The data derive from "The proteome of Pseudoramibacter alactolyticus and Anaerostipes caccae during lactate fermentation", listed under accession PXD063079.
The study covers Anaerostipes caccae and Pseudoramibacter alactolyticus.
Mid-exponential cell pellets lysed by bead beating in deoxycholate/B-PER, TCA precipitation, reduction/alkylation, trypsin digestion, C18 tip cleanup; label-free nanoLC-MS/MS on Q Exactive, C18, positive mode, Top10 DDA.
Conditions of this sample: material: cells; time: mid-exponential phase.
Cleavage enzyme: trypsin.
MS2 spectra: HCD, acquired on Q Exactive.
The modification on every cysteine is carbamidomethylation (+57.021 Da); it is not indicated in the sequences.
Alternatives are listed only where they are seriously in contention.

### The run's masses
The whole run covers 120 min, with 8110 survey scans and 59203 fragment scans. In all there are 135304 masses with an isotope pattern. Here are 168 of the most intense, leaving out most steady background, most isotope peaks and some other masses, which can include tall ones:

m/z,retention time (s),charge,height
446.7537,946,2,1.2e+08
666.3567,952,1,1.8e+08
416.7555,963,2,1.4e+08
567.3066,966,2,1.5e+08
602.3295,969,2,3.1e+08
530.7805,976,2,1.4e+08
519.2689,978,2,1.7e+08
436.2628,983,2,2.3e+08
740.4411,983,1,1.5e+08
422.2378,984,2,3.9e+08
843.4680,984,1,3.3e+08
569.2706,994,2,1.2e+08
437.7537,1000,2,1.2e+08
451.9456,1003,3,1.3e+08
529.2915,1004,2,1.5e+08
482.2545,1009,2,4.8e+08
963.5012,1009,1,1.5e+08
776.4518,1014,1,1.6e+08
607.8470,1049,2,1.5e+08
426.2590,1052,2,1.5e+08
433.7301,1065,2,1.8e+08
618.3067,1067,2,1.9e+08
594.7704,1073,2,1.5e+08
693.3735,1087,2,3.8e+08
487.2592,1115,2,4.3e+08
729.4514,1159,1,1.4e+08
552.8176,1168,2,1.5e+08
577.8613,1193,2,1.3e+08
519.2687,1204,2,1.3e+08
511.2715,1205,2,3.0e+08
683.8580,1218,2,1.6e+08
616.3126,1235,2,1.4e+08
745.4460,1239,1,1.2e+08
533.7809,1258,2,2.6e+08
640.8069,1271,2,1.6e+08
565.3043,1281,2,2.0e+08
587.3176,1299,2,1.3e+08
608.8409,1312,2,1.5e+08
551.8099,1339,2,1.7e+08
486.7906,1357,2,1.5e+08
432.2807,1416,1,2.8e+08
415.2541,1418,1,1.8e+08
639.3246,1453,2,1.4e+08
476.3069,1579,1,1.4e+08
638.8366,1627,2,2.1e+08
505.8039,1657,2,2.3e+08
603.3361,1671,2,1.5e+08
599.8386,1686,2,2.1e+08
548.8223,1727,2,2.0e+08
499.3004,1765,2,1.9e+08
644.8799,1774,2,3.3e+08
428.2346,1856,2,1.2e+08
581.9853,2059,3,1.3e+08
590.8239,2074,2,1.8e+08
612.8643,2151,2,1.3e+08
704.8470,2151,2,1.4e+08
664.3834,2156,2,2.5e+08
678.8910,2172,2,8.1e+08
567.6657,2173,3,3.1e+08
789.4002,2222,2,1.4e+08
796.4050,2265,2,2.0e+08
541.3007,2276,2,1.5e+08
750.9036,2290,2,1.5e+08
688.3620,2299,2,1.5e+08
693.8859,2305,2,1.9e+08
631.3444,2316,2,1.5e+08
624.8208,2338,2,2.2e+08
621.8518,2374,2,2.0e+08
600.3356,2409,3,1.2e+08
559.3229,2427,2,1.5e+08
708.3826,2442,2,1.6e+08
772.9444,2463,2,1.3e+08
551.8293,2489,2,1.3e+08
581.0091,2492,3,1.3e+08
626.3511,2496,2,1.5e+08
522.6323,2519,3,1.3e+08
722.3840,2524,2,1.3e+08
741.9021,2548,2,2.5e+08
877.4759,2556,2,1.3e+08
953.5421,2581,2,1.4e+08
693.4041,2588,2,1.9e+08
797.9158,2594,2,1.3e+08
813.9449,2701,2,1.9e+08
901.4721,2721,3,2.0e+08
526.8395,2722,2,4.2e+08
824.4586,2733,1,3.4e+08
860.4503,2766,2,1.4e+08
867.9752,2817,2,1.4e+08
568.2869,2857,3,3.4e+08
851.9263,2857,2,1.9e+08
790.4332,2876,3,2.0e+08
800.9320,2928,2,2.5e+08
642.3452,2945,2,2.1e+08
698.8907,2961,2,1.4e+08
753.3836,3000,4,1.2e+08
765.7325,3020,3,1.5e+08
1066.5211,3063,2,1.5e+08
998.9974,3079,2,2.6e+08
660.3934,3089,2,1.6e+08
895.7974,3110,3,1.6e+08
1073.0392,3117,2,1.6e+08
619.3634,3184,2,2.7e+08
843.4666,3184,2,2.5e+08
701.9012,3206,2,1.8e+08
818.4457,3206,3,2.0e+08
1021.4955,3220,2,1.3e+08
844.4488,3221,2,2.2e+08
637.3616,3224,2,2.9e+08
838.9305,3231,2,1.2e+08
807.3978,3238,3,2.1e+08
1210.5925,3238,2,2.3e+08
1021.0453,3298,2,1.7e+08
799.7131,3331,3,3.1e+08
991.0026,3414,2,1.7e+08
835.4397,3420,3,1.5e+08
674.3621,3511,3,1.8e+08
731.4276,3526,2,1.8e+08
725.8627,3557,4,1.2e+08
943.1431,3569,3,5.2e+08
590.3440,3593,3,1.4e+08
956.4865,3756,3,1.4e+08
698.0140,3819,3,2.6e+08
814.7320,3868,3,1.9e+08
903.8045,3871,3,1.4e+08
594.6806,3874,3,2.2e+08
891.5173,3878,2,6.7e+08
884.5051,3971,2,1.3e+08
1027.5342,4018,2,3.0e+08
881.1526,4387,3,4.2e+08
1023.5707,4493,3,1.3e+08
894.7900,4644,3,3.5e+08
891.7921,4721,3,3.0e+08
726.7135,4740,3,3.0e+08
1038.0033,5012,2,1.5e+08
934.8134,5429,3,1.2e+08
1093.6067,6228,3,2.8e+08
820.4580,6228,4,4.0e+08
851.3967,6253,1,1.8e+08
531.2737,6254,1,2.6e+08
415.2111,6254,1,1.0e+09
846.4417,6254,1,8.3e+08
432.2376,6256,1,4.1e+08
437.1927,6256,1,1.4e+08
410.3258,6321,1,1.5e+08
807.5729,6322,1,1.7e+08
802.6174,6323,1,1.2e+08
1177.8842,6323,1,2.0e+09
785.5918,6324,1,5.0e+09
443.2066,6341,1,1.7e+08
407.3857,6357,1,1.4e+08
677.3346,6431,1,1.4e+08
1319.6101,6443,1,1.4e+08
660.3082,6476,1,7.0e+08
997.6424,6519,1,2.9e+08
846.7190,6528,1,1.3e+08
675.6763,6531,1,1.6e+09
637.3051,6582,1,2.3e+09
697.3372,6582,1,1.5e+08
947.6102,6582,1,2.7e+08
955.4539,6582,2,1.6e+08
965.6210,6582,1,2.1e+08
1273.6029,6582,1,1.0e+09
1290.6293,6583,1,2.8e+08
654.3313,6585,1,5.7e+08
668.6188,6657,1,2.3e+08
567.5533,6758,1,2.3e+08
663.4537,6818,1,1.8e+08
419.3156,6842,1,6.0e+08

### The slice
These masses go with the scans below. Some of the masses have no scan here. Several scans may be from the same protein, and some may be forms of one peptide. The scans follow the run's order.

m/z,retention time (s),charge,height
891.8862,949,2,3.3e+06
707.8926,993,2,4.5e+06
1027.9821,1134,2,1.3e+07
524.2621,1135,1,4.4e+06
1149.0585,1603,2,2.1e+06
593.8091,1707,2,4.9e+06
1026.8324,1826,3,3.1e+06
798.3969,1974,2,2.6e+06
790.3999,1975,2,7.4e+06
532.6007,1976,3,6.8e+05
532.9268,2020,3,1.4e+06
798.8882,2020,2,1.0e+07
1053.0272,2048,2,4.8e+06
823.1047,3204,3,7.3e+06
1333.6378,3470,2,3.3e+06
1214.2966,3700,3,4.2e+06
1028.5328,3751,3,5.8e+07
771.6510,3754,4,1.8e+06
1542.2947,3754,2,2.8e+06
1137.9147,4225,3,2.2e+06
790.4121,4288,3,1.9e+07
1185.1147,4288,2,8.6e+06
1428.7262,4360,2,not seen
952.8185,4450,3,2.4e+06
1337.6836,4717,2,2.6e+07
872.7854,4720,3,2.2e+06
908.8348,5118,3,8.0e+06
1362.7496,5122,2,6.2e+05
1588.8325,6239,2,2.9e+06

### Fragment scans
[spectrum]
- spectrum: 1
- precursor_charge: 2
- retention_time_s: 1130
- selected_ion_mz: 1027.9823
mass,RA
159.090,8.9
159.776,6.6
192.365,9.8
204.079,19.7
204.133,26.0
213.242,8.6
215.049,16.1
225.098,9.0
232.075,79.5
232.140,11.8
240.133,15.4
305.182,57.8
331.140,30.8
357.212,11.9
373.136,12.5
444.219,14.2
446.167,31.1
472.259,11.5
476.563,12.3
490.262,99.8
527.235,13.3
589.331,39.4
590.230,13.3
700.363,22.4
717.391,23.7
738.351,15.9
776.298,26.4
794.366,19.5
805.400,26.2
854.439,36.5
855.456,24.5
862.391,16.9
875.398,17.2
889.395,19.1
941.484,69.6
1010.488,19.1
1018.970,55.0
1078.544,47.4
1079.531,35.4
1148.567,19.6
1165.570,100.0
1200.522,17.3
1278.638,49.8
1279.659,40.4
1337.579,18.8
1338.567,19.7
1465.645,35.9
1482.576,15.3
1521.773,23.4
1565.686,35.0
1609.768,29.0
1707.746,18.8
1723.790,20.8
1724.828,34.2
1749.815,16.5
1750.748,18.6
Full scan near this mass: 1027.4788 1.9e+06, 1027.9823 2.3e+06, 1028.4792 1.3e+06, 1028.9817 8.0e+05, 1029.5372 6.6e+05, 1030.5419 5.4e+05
Top candidate: ACVDSGWISHSHQVGQTGK as its M+1 isotope
Conf.: 99%
Could also be: none close
Fragment annotation:
ion	m/z
imm W	159.090
a2	204.079
y2	204.133
int SH	225.098
b2	232.075
y3	305.182
b3	331.140
b4	446.167
y5-18	472.259
y5	490.262
y6	589.331
b6	590.230
y7-17	700.363
y7	717.391
b7	776.298
y8	854.439
b16^2+	875.398
b8	889.395
y9	941.484
prec-17^2+	1018.970
y10	1078.544
y11-17	1148.567
y11	1165.570
b11	1200.522
y12	1278.638
b12	1337.579
b13	1465.645
y14	1521.773
y16	1723.790

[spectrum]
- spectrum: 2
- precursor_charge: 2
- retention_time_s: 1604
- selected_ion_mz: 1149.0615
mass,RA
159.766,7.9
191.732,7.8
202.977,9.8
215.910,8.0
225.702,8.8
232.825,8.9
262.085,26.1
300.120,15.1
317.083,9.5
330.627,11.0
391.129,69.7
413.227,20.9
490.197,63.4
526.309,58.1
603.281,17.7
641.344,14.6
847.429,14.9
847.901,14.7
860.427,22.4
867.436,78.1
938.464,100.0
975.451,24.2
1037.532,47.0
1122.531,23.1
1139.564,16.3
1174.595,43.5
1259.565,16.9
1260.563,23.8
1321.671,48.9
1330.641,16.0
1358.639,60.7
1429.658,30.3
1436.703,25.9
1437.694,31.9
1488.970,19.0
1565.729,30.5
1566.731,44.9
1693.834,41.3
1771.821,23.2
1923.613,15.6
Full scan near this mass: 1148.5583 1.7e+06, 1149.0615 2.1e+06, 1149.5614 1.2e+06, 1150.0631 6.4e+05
Top candidate: TCEVIKEDFHVAPEDIHTR as its M+1 isotope
Conf.: 99%
Could also be: none close
Fragment annotation:
ion	m/z
b2	262.085
b3	391.129
y3	413.227
b4	490.197
y4	526.309
b5	603.281
y5	641.344
y14^2+	847.429
b7	860.427
y7	867.436
y8	938.464
b8	975.451
y9	1037.532
b9	1122.531
prec-18^2+	1139.564
y10	1174.595
b10	1259.565
b10 isotope	1260.563
y11	1321.671
a11	1330.641
b11	1358.639
b12	1429.658
y12	1436.703
y12 isotope	1437.694
y13	1565.729
y13 isotope	1566.731
y14	1693.834

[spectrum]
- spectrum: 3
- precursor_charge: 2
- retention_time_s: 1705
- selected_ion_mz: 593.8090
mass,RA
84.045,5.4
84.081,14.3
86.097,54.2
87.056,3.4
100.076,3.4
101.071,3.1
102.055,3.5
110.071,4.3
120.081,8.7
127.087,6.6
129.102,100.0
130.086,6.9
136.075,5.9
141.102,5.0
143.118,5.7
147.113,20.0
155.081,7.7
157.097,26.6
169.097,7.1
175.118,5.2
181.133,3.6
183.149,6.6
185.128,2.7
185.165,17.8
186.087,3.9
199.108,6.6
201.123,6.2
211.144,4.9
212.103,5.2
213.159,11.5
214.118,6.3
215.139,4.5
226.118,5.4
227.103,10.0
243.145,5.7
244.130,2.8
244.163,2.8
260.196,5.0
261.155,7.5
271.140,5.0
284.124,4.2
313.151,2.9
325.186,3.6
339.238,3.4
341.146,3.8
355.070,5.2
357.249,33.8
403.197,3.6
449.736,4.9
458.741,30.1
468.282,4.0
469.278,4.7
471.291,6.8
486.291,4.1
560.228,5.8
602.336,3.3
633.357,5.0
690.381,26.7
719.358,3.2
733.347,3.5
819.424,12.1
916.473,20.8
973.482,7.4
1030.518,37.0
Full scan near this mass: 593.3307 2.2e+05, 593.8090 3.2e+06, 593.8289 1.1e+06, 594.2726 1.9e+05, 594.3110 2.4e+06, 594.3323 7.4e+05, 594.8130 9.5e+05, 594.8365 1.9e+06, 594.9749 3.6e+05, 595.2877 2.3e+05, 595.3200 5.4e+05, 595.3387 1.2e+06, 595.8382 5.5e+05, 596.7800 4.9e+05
Top candidate: GVGGPEGFEPLK
Conf.: 99%
Could also be: none close
Fragment annotation:
ion	m/z
imm E-18	84.045
imm K-17	84.081
imm L/I	86.097
imm E	102.055
imm F	120.081
int GP-28	127.087
a2	129.102
y1-17	130.086
y1	147.113
int GP	155.081
b2	157.097
int PL-28	183.149
int PE-28	199.108
int PL	211.144
int GGP	212.103
b3	214.118
int PE	227.103
a4	243.145
y2	260.196
b4	271.140
int GPE	284.124
y3-18	339.238
int GGPE	341.146
y3	357.249
y8-18^2+	449.736
y8^2+	458.741
y4-18	468.282
y4	486.291
y5	633.357
y6	690.381
y7	819.424
y8	916.473
y10	1030.518

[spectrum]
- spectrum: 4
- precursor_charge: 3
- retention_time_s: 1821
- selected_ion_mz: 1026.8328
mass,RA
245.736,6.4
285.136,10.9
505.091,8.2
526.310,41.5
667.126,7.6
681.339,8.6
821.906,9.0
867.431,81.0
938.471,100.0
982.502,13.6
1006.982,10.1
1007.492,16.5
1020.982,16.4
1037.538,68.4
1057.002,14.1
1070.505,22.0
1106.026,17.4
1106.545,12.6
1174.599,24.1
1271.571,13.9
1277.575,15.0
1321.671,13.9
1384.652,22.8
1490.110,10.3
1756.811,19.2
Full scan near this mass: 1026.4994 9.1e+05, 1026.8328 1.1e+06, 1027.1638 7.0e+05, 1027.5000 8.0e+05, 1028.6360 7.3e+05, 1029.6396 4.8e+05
Top candidate: AAAPEEGRTCEVIKEDFHVAPEDIHTR as its M+1 isotope
Conf.: 90%
Could also be: none close
Fragment annotation:
ion	m/z
int FH	285.136
y4	526.310
y7	867.431
y8	938.471
b18^2+	1020.982
y9	1037.538
b19^2+	1070.505
b20^2+	1106.026
y10	1174.599
b12	1271.571
y11	1321.671
b13	1384.652
b16	1756.811

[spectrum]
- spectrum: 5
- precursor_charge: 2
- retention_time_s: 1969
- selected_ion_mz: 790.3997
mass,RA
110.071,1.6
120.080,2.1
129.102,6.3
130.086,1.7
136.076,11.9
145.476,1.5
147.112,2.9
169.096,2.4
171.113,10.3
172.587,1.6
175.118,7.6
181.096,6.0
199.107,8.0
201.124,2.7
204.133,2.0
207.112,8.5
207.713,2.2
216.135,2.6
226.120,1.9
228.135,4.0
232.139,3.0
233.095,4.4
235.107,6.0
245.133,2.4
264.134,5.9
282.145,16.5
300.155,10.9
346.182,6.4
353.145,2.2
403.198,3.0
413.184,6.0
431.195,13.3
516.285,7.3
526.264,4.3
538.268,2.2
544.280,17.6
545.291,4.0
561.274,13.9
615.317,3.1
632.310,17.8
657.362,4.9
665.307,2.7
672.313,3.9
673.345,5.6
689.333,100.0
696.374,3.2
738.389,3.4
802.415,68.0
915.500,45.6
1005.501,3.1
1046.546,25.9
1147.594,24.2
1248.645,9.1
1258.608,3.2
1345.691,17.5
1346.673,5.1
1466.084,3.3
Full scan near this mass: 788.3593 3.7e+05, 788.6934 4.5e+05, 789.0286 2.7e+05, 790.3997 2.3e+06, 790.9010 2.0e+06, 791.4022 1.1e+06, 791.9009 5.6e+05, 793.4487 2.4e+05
Top candidate: YAPTTMLIGATNNGR
Conf.: 99%
Could also be: none close
Fragment annotation:
ion	m/z
imm Y	136.076
int AP	169.096
int IG	171.113
y1	175.118
int PT-18	181.096
int PT	199.107
a2	207.112
y2	232.139
int TM	233.095
b2	235.107
int ML	245.133
int PTT-18	282.145
int PTT	300.155
y3	346.182
int PTTM	431.195
int PTTML	544.280
y5	561.274
y6	632.310
int PTTMLI	657.362
y7-17	672.313
y13^2+	673.345
y7	689.333
y8	802.415
y9	915.500
y10	1046.546
y11	1147.594
y12	1248.645
y13	1345.691

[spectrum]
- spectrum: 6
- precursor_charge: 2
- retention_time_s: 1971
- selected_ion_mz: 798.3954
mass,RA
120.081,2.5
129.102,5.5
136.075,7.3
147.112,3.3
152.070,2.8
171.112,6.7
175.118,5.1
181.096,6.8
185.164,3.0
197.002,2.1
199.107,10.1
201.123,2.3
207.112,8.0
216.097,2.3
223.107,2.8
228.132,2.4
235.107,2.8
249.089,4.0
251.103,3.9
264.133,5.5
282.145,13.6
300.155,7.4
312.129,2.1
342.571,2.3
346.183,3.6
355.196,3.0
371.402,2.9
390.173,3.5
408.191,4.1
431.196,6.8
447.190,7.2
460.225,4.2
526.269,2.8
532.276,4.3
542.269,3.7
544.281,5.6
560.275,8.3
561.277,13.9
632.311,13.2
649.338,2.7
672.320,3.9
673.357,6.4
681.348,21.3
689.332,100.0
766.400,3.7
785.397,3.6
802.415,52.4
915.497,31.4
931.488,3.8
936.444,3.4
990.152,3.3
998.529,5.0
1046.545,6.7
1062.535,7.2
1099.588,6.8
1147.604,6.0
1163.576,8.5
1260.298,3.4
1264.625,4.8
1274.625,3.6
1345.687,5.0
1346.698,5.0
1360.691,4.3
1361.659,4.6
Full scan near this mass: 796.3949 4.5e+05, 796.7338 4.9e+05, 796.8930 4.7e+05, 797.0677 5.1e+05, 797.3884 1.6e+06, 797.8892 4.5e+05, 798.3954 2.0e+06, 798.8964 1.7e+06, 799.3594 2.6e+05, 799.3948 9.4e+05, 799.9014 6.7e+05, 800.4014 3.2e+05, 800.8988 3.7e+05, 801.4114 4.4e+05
Compared with scan 5, the neutral mass is about 15.99 Da heavier. Recurring here: that scan's b2, y1, y3, y5, y6, y7, y8 and y9. Moved by the same mass, divided by the ion's charge: that scan's y10 to 1062.535, y11 to 1163.576, y12 to 1264.625, y13^2+ to 681.348.
Top candidate: YAPTTM(+15.99)LIGATNNGR
Conf.: 99%
Could also be: none close
Fragment annotation:
ion	m/z
imm Y	136.075
int IG	171.112
y1	175.118
int PT-18	181.096
int PT	199.107
a2	207.112
int TN	216.097
b2	235.107
int TM(+15.99)	249.089
int PTT-18	282.145
int PTT	300.155
y3	346.183
int PTTM(+15.99)	447.190
y4	460.225
int PTTM(+15.99)L	560.275
y5	561.277
y6	632.311
int PTTM(+15.99)LI	673.357
y13^2+	681.348
y7	689.332
prec-64^2+	766.400
y8	802.415
y9	915.497
y10-64	998.529
y10	1062.535
y11-64	1099.588
y11	1163.576
y12	1264.625

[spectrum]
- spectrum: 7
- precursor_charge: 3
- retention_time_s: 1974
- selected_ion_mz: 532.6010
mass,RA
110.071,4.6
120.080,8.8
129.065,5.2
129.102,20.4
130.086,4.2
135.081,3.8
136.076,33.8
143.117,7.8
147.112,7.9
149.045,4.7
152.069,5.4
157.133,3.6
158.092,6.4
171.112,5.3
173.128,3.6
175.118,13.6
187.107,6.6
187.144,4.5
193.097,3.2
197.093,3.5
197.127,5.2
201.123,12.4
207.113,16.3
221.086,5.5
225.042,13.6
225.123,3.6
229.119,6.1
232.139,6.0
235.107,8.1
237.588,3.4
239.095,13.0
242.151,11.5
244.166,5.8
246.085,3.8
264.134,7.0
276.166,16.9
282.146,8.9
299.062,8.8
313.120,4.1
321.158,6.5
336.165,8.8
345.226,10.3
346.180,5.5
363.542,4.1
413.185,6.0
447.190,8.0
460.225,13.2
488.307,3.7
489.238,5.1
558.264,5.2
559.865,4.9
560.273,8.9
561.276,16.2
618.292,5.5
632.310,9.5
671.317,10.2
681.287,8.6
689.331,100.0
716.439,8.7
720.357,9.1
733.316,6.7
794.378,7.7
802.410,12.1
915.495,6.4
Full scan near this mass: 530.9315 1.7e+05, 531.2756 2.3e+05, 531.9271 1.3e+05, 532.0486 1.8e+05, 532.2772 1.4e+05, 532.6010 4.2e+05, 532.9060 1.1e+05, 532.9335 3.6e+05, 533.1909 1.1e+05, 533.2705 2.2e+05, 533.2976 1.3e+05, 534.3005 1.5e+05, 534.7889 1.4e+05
The same neutral mass as scan 6, in a different charge state and at about the same time. Shared peaks include scan 6's y1, y3, y4, y5, y6, y7, y8 and y9.
Top candidate: YAPTTM(+15.99)LIGATNNGR
Conf.: 99%
Could also be: none close
Fragment annotation:
ion	m/z
int GA	129.065
imm Y	136.076
int IG-28	143.117
y1-17	158.092
int IG	171.112
y1	175.118
a2	207.113
y2	232.139
b2	235.107
int IGA	242.151
y7-18^2+	336.165
y3	346.180
int PTTM(+15.99)	447.190
y4	460.225
int PTTM(+15.99)L	560.273
y5	561.276
y6	632.310
y7-18	671.317
b6	681.287
y7	689.331
b7	794.378
y8	802.410
y9	915.495

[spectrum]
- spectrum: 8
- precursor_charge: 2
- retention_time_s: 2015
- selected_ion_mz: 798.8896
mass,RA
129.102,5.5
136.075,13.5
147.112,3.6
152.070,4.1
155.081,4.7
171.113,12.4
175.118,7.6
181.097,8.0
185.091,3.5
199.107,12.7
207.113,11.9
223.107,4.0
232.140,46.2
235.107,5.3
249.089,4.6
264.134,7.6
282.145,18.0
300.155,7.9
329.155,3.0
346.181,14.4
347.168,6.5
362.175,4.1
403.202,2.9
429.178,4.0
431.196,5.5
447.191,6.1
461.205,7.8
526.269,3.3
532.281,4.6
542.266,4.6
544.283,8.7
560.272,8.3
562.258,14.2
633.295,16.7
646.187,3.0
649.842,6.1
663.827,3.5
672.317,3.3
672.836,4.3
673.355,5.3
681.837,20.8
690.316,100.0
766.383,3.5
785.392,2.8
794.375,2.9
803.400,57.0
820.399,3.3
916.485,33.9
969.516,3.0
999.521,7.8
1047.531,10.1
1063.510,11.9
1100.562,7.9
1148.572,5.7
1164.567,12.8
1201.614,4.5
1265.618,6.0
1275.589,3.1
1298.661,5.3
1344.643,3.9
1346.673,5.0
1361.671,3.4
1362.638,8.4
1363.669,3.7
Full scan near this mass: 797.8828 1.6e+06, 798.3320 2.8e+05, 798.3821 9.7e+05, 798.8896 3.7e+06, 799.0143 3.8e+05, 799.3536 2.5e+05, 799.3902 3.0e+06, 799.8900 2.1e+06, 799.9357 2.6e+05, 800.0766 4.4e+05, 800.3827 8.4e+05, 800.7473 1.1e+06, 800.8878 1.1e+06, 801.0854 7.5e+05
Against scan 7, the neutral mass is about 0.98 Da heavier. The peaks in common include that scan's b2, b7, y1 and y2. Moved by the same mass: that scan's y3 to 347.168, y4 to 461.205, y5 to 562.258, y6 to 633.295, y7 to 690.316.
Top candidate: YAPTTM(+15.99)LIGATNN(+0.98)GR
Conf.: 90%
Could also be: YAPTTM(+15.99)LIGATN(+0.98)NGR - 5%
Fragment annotation (first sequence):
ion	m/z
imm Y	136.075
int IG	171.113
y1	175.118
int PT-18	181.097
int PT	199.107
a2	207.113
y2	232.140
b2	235.107
int TM(+15.99)	249.089
int PTT-18	282.145
int PTT	300.155
y3-18	329.155
y3	347.168
int TM(+15.99)L	362.175
int PTTM(+15.99)	447.191
y4	461.205
int PTTM(+15.99)L	560.272
y5	562.258
y6	633.295
y13-64^2+	649.842
y13-18^2+	672.836
int PTTM(+15.99)LI	673.355
y13^2+	681.837
y7	690.316
a7	766.383
y8-18	785.392
b7	794.375
y8	803.400
y9	916.485
y10-64	999.521
y10	1063.510
y11-64	1100.562
y11	1164.567
y12-64	1201.614
y12	1265.618
y13-64	1298.661
y13-18	1344.643

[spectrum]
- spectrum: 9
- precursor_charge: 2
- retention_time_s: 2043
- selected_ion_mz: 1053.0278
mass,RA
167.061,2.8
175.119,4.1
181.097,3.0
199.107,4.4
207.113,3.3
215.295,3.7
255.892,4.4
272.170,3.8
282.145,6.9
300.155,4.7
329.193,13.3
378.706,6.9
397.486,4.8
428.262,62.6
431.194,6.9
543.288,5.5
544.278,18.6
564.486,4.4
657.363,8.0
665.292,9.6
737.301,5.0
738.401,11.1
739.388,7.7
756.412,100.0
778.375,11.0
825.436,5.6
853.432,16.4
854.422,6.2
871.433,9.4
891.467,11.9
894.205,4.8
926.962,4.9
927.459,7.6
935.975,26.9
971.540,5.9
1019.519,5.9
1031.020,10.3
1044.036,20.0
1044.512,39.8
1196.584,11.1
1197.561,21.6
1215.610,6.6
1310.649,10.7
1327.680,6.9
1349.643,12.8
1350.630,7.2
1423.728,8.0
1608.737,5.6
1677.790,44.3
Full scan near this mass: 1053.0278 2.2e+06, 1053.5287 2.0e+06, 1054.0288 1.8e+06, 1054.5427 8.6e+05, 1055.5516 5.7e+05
Against scan 5, the neutral mass is about 525.26 Da heavier. Shared peaks include that scan's y1. Moved by the same mass, divided by the ion's charge: scan 5's y3 to 871.433 (y8 here), y8 to 1327.680 (y13 here), y13^2+ to 935.975 (y18^2+ here).
Top candidate: YAPTTMLIGATNN(+0.98)GRDVGPR
Conf.: 99%
Could also be: none close
Fragment annotation:
ion	m/z
y1	175.119
int PT-18	181.097
int PT	199.107
a2	207.113
y2	272.170
int PTT-18	282.145
int PTT	300.155
y3	329.193
y4	428.262
int PTTM	431.194
y5	543.288
int PTTML	544.278
int PTTMLI	657.363
b6	665.292
y7-18	738.401
y7-17	739.388
y7	756.412
b7	778.375
y8-18	853.432
y8-17	854.422
y8	871.433
b8	891.467
y18-18^2+	926.962
y18-17^2+	927.459
y18^2+	935.975
b10	1019.519
prec-17^2+	1044.512
y12-18	1196.584
y12-17	1197.561
y13-17	1310.649
y13	1327.680
b13	1349.643
y14-17	1423.728
b16	1677.790

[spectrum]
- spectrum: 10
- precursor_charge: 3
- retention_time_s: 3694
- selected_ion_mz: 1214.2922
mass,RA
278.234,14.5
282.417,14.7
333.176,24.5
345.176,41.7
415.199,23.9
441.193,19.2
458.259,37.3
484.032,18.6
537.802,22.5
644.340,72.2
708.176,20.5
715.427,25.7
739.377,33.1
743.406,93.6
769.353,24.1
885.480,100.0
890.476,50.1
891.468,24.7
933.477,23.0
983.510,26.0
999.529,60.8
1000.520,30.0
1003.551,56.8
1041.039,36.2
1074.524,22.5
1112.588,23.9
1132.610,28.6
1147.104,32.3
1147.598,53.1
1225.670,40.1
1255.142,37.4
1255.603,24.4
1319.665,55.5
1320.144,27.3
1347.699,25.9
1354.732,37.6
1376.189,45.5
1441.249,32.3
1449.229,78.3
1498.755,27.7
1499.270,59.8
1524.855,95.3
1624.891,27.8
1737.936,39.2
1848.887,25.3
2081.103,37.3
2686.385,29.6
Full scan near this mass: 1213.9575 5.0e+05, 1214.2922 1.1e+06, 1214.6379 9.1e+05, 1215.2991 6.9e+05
Top candidate: TKDLWVFIETNPDGSAQNVGLELLNPGRELADK as its M+1 isotope
Conf.: 20%
Could also be: TKDLWVFIETN(+0.98)PDGSAQNVGLELLNPGRELADK - 15%; TKDLWVFIETNPDGSAQ(+0.98)NVGLELLNPGRELADK - 10%
Fragment annotation (first sequence):
ion	m/z
y3	333.176
b3	345.176
int DLW	415.199
b4	458.259
b5	644.340
b6	743.406
y8	885.480
b7	890.476
y9	999.529
b8	1003.551
y20^2+	1041.039
y10	1112.588
b9	1132.610
y22^2+	1147.104
y22^2+ isotope	1147.598
y11	1225.670
b11	1347.699
y12	1354.732
y27^2+	1449.229
y28^2+	1498.755
y14	1524.855
y16	1737.936
y20	2081.103

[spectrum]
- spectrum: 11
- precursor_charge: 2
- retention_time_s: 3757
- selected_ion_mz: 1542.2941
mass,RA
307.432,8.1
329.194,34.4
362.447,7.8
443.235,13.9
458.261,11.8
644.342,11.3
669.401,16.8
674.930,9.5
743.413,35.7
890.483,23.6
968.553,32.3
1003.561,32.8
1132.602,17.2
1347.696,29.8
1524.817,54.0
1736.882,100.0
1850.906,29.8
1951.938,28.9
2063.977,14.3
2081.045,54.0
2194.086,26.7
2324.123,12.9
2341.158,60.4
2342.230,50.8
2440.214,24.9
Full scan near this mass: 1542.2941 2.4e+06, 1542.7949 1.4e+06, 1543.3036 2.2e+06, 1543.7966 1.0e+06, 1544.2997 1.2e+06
Top candidate: TKDLWVFIETNPDGSAQNVGLELLNPGR
Conf.: 90%
Could also be: none close
Fragment annotation:
ion	m/z
y3	329.194
y4	443.235
b4	458.261
b5	644.342
y6	669.401
b6	743.413
b7	890.483
y9	968.553
b8	1003.561
b9	1132.602
b11	1347.696
y15	1524.817
y17	1736.882
y18	1850.906
y20-17	2063.977
y20	2081.045
y21	2194.086
y22-17	2324.123
y22	2341.158
y23	2440.214

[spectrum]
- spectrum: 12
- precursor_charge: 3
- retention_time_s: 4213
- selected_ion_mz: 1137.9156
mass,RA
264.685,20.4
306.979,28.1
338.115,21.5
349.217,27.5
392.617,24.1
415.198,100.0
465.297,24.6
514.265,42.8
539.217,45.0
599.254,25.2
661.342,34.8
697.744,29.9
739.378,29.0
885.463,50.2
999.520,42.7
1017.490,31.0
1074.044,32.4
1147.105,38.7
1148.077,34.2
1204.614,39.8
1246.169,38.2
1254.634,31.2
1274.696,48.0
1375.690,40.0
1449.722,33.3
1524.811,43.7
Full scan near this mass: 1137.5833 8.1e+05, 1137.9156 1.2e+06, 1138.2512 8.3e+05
Top candidate: DLWVFIETNPDGSAQNVGLELLNPGRELADK as its M+1 isotope
Conf.: 90%
Could also be: none close
Fragment annotation:
ion	m/z
b3	415.198
b4	514.265
b5	661.342
y8	885.463
y9	999.520
y22^2+	1147.105
y24^2+	1254.634
y26^2+	1375.690
y14	1524.811

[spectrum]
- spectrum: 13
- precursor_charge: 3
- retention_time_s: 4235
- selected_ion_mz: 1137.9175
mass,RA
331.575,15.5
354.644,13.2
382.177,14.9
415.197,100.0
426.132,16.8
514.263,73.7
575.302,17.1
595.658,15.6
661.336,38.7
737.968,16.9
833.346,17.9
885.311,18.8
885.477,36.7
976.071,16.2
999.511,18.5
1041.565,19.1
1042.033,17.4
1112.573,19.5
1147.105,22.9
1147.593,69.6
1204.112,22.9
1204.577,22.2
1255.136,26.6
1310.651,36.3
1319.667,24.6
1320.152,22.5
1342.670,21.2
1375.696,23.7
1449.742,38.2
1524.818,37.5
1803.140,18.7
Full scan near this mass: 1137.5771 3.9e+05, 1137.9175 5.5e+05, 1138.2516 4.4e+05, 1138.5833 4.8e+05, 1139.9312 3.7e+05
Top candidate: DLWVFIETNPDGSAQNVGLELLNPGRELADK as its M+1 isotope
Conf.: 80%
Could also be: DLWVFIETNPDGSAQN(+0.98)VGLELLNPGRELADK - 5%
Fragment annotation (first sequence):
ion	m/z
b3	415.197
b4	514.263
y5	575.302
b5	661.336
y8	885.477
y9	999.511
y22^2+	1147.105
y23^2+	1204.112
y25-17^2+	1310.651
y26^2+	1375.696
y14	1524.818

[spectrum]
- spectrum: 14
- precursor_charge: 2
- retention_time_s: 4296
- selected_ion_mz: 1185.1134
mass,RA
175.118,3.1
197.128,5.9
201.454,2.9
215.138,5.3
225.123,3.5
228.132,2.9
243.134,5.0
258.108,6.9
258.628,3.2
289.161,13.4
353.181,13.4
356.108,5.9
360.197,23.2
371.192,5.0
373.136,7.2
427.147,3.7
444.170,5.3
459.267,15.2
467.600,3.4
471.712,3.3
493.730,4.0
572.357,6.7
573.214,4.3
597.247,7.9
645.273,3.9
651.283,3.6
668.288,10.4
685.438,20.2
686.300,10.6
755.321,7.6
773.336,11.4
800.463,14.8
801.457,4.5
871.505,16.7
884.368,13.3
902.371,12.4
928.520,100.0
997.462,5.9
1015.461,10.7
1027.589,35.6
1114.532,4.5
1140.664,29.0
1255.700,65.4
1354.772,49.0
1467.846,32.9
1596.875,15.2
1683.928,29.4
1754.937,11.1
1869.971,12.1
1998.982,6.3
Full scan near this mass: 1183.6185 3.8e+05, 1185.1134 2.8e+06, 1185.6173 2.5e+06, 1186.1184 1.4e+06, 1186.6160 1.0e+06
Top candidate: EIQEDASELVDLVGADIIVAGGR
Conf.: 99%
Could also be: none close
Fragment annotation:
ion	m/z
y1	175.118
a2	215.138
b2-18	225.123
int VGA	228.132
b2	243.134
int QE	258.108
y3	289.161
b3-18	353.181
y4	360.197
b3	371.192
int QED	373.136
int QEDA	444.170
y5	459.267
y6	572.357
b5-18	597.247
b6-18	668.288
y7	685.438
b6	686.300
b7-18	755.321
b7	773.336
y8	800.463
y9	871.505
b8-18	884.368
b8	902.371
y10	928.520
b9-18	997.462
b9	1015.461
y11	1027.589
b10	1114.532
y12	1140.664
y13	1255.700
y14	1354.772
y15	1467.846
y16	1596.875
y17	1683.928
y18	1754.937
y19	1869.971

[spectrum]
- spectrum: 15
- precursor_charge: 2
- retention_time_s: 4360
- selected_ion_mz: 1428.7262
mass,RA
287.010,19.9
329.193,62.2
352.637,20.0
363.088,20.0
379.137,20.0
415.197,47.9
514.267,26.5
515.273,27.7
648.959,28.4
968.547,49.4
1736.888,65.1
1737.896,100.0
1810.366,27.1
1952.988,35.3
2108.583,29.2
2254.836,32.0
Top candidate: DLWVFIETNPDGSAQNVGLELLNPGR as its M+2 isotope
Conf.: 45%
Could also be: DLWVFIETN(+0.98)PDGSAQNVGLELLNPGR as its M+1 isotope - 15%
Fragment annotation (first sequence):
ion	m/z
y3	329.193
b3	415.197
b4	514.267
b4 isotope	515.273
y9	968.547
y17	1736.888
y17 isotope	1737.896

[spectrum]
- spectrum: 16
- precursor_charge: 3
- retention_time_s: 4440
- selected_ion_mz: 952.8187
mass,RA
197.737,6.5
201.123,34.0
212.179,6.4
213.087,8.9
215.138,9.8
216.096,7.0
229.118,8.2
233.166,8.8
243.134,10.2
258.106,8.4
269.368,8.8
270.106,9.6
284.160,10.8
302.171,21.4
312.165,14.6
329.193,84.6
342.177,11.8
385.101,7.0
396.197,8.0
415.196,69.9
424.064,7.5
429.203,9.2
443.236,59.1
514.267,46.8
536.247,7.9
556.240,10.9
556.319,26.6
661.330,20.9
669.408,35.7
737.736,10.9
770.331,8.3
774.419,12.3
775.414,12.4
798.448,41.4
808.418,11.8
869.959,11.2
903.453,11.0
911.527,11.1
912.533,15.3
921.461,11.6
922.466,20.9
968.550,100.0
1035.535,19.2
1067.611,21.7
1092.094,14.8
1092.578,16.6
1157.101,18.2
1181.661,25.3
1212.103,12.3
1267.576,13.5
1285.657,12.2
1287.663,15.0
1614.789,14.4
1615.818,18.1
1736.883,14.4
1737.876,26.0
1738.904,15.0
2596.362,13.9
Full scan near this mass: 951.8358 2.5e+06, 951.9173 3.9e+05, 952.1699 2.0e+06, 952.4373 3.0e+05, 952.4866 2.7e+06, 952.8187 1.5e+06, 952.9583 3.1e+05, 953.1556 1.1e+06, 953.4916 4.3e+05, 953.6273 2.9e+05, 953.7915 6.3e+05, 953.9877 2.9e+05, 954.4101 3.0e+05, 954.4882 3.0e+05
Top candidate: DLWVFIETNPDGSAQNVGLELLNPGR as its M+2 isotope
Conf.: 90%
Could also be: DLWVFIETN(+0.98)PDGSAQNVGLELLNPGR as its M+1 isotope - 10%
Fragment annotation (first sequence):
ion	m/z
a2	201.123
int PD	213.087
int IE-28	215.138
int TN	216.096
b2	229.118
int IE	243.134
int PDG	270.106
y3-17	312.165
y3	329.193
int QNV	342.177
b3	415.196
y4	443.236
b4	514.267
y5	556.319
b5	661.330
y6	669.408
b6	774.419
y7	798.448
b7	903.453
y8	911.527
y8 isotope	912.533
y9	968.550
y10	1067.611
y11	1181.661
y23-17^2+	1212.103
y17	1736.883
y17 isotope	1737.876

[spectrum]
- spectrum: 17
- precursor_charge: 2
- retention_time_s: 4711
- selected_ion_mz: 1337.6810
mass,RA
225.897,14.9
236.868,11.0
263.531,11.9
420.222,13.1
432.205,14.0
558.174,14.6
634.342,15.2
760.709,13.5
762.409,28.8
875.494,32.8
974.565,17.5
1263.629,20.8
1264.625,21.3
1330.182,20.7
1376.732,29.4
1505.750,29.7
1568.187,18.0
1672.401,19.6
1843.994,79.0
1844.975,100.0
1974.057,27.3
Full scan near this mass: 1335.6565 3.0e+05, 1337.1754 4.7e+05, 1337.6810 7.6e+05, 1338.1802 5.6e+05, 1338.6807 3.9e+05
Top candidate: GVGGPEGFEPLKELCEVLGATLGTSR as its M+1 isotope
Conf.: 90%
Could also be: none close
Fragment annotation:
ion	m/z
y4	420.222
y6	634.342
y8	762.409
y9	875.494
y10	974.565
y12	1263.629
y12 isotope	1264.625
y13	1376.732
y14	1505.750
y17	1843.994

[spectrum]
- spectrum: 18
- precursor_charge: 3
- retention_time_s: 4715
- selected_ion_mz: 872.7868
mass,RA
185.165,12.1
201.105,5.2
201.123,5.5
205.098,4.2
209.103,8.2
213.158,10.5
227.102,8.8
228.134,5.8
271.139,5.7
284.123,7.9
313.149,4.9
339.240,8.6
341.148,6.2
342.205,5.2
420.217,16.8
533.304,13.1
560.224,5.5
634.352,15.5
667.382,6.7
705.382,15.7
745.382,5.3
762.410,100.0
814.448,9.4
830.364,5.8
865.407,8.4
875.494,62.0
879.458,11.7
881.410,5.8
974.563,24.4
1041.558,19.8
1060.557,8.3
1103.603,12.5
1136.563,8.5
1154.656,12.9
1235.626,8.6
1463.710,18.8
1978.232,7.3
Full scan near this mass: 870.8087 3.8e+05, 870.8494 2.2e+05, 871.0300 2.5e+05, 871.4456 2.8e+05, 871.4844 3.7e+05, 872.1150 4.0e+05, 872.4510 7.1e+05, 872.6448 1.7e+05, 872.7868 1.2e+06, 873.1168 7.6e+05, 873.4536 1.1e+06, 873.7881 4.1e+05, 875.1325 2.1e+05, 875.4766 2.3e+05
Top candidate: VGGPEGFEPLKELCEVLGATLGTSR
Conf.: 90%
Could also be: none close
Fragment annotation:
ion	m/z
int VL-28	185.165
int GF	205.098
int VL	213.158
int PE	227.102
int GPE	284.123
int PLK	339.240
int GGPE	341.148
int EVL	342.205
y4	420.217
y5	533.304
y6	634.352
y7	705.382
y8-17	745.382
y8	762.410
y9	875.494
y10	974.563
y19^2+	1060.557
y11	1103.603

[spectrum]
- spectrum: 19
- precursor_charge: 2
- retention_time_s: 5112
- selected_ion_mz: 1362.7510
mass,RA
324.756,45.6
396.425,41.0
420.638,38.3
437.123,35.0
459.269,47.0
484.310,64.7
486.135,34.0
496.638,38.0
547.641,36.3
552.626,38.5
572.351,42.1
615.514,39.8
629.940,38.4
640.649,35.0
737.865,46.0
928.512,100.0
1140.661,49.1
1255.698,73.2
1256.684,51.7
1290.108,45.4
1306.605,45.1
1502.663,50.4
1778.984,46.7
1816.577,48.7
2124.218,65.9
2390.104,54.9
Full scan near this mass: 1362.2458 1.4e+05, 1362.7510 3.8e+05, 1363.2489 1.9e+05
Top candidate: LIKEIQEDASELVDLVGADIIVAGGR as its M+1 isotope
Conf.: 60%
Could also be: none close
Fragment annotation:
ion	m/z
y5	459.269
b4	484.310
y6	572.351
y10	928.512
y12	1140.661
y13	1255.698

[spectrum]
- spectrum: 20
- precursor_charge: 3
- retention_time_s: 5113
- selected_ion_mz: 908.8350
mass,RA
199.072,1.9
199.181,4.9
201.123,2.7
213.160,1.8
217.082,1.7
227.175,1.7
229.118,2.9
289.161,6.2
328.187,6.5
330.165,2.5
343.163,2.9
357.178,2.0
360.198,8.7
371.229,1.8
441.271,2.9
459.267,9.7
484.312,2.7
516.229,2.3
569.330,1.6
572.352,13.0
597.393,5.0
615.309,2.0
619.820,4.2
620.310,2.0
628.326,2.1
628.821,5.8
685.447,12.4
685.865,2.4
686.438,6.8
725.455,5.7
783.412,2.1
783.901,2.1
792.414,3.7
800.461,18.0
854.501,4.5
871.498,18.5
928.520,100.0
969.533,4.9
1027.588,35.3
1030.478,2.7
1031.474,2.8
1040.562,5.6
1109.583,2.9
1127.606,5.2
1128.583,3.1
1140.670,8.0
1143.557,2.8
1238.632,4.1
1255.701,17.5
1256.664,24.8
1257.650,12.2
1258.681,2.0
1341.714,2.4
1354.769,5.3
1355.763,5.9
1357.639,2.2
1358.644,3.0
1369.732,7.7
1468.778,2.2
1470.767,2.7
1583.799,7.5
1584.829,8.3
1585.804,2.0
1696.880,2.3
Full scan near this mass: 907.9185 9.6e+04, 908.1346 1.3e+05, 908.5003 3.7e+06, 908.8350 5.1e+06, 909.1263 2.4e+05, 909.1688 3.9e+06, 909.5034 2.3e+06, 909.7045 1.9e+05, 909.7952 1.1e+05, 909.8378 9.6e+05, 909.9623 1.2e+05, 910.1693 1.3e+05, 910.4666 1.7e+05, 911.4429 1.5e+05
Top candidate: LIKEIQEDASELVDLVGADIIVAGGR as its M+1 isotope
Conf.: 99%
Could also be: none close
Fragment annotation:
ion	m/z
int SE-18	199.072
a2	199.181
int DL-28	201.123
int LV	213.160
int SE	217.082
b2	227.175
int DL	229.118
y3	289.161
int LVD	328.187
int SEL	330.165
int VGAD	343.163
int GADI	357.178
y4	360.198
int IKE	371.229
int LVDL	441.271
y5	459.267
b4	484.312
y6	572.352
b5	597.393
b11-18^2+	619.820
b11-17^2+	620.310
b11^2+	628.821
b6	725.455
b14-18^2+	783.412
b14-17^2+	783.901
b14^2+	792.414
y8	800.461
b7	854.501
y9	871.498
y10	928.520
b8	969.533
y11	1027.588
b9	1040.562
b10-18	1109.583
b10	1127.606
y12	1140.670
b11-18	1238.632
y13	1255.701
y14	1354.769
y14 isotope	1355.763
b12	1369.732
b13	1468.778
b14	1583.799
b15	1696.880

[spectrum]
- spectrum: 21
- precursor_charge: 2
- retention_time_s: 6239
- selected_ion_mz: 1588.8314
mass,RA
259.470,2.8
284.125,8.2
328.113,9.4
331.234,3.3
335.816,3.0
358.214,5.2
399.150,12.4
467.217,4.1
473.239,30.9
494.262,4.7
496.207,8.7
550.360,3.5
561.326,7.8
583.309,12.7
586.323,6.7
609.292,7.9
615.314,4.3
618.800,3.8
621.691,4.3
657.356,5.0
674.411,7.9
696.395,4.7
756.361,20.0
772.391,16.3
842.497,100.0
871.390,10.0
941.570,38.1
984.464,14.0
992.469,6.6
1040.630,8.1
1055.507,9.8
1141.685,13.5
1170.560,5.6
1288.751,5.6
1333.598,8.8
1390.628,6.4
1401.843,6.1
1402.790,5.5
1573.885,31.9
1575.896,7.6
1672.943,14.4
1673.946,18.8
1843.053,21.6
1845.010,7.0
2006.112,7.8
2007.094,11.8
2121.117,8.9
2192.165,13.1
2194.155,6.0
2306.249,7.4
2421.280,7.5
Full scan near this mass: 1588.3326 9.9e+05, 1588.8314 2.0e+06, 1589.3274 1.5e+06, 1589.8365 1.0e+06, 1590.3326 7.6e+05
Top candidate: DPDAPIFDIADYGIVGDLFTVVPALTEAIK as its M+1 isotope
Conf.: 99%
Could also be: none close
Fragment annotation:
ion	m/z
int PDA	284.125
b3	328.113
y3	331.234
int PIF	358.214
b4	399.150
int PIFD	473.239
int PDAPI	494.262
b5	496.207
y5	561.326
int PALTEA	583.309
int PIFDI	586.323
b6	609.292
y6	674.411
b7	756.361
y8	842.497
b8	871.390
y9	941.570
b9	984.464
y10	1040.630
b10	1055.507
y11	1141.685
y12	1288.751
b12	1333.598
b13	1390.628
y13	1401.843
y15	1573.885
y16	1672.943
y16 isotope	1673.946
y18	1843.053
y19	2006.112
y20	2121.117
y21	2192.165

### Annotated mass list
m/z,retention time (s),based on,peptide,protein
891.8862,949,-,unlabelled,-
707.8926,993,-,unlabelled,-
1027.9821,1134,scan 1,ACVDSGWISHSHQVGQTGK as its M+1 isotope,etfA
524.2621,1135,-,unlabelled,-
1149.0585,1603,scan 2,TCEVIKEDFHVAPEDIHTR as its M+1 isotope,etfA
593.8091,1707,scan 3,GVGGPEGFEPLK,etfA
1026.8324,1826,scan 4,AAAPEEGRTCEVIKEDFHVAPEDIHTR as its M+1 isotope,etfA
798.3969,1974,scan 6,YAPTTM(+15.99)LIGATNNGR,etfA
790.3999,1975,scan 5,YAPTTMLIGATNNGR,etfA
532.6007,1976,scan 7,YAPTTM(+15.99)LIGATNNGR,etfA
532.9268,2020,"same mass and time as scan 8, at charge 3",YAPTTM(+15.99)LIGATNN(+0.98)GR (site uncertain),etfA
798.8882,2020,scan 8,YAPTTM(+15.99)LIGATNN(+0.98)GR (site uncertain),etfA
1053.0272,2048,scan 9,YAPTTMLIGATNN(+0.98)GRDVGPR,etfA
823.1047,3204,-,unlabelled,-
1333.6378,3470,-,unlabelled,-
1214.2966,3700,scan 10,TKDLWVFIETNPDGSAQNVGLELLNPGRELADK as its M+1 isotope (only a guess),"etfA, if the peptide is right"
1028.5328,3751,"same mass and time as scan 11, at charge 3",TKDLWVFIETNPDGSAQNVGLELLNPGR,etfA
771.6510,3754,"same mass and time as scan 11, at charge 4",TKDLWVFIETNPDGSAQNVGLELLNPGR,etfA
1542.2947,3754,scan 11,TKDLWVFIETNPDGSAQNVGLELLNPGR,etfA
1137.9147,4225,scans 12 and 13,DLWVFIETNPDGSAQNVGLELLNPGRELADK as its M+1 isotope,etfA
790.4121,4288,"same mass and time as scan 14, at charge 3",EIQEDASELVDLVGADIIVAGGR,etfA
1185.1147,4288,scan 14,EIQEDASELVDLVGADIIVAGGR,etfA
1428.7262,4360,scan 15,DLWVFIETNPDGSAQNVGLELLNPGR as its M+2 isotope (only a guess),"etfA, if the peptide is right"
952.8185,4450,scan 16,DLWVFIETNPDGSAQNVGLELLNPGR as its M+2 isotope,etfA
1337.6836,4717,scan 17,GVGGPEGFEPLKELCEVLGATLGTSR as its M+1 isotope,etfA
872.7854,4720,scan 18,VGGPEGFEPLKELCEVLGATLGTSR,etfA
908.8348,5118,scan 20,LIKEIQEDASELVDLVGADIIVAGGR as its M+1 isotope,etfA
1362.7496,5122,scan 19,LIKEIQEDASELVDLVGADIIVAGGR as its M+1 isotope (uncertain),"etfA, if the peptide is right"
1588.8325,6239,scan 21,DPDAPIFDIADYGIVGDLFTVVPALTEAIK as its M+1 isotope,etfA

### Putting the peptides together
- Scans 1, 2, 3, 4, 5, 6, 7, 8, 9, 11, 12, 13, 14, 16, 17, 18, 20 and 21: 14 peptides of Electron transfer flavoprotein FAD-binding domain protein (etfA, E6MI07). These scans cover residues 5-37, 93-112, 171-268 and 302-331 of its 335 residues. Scans 10, 15 and 19 may belong here too.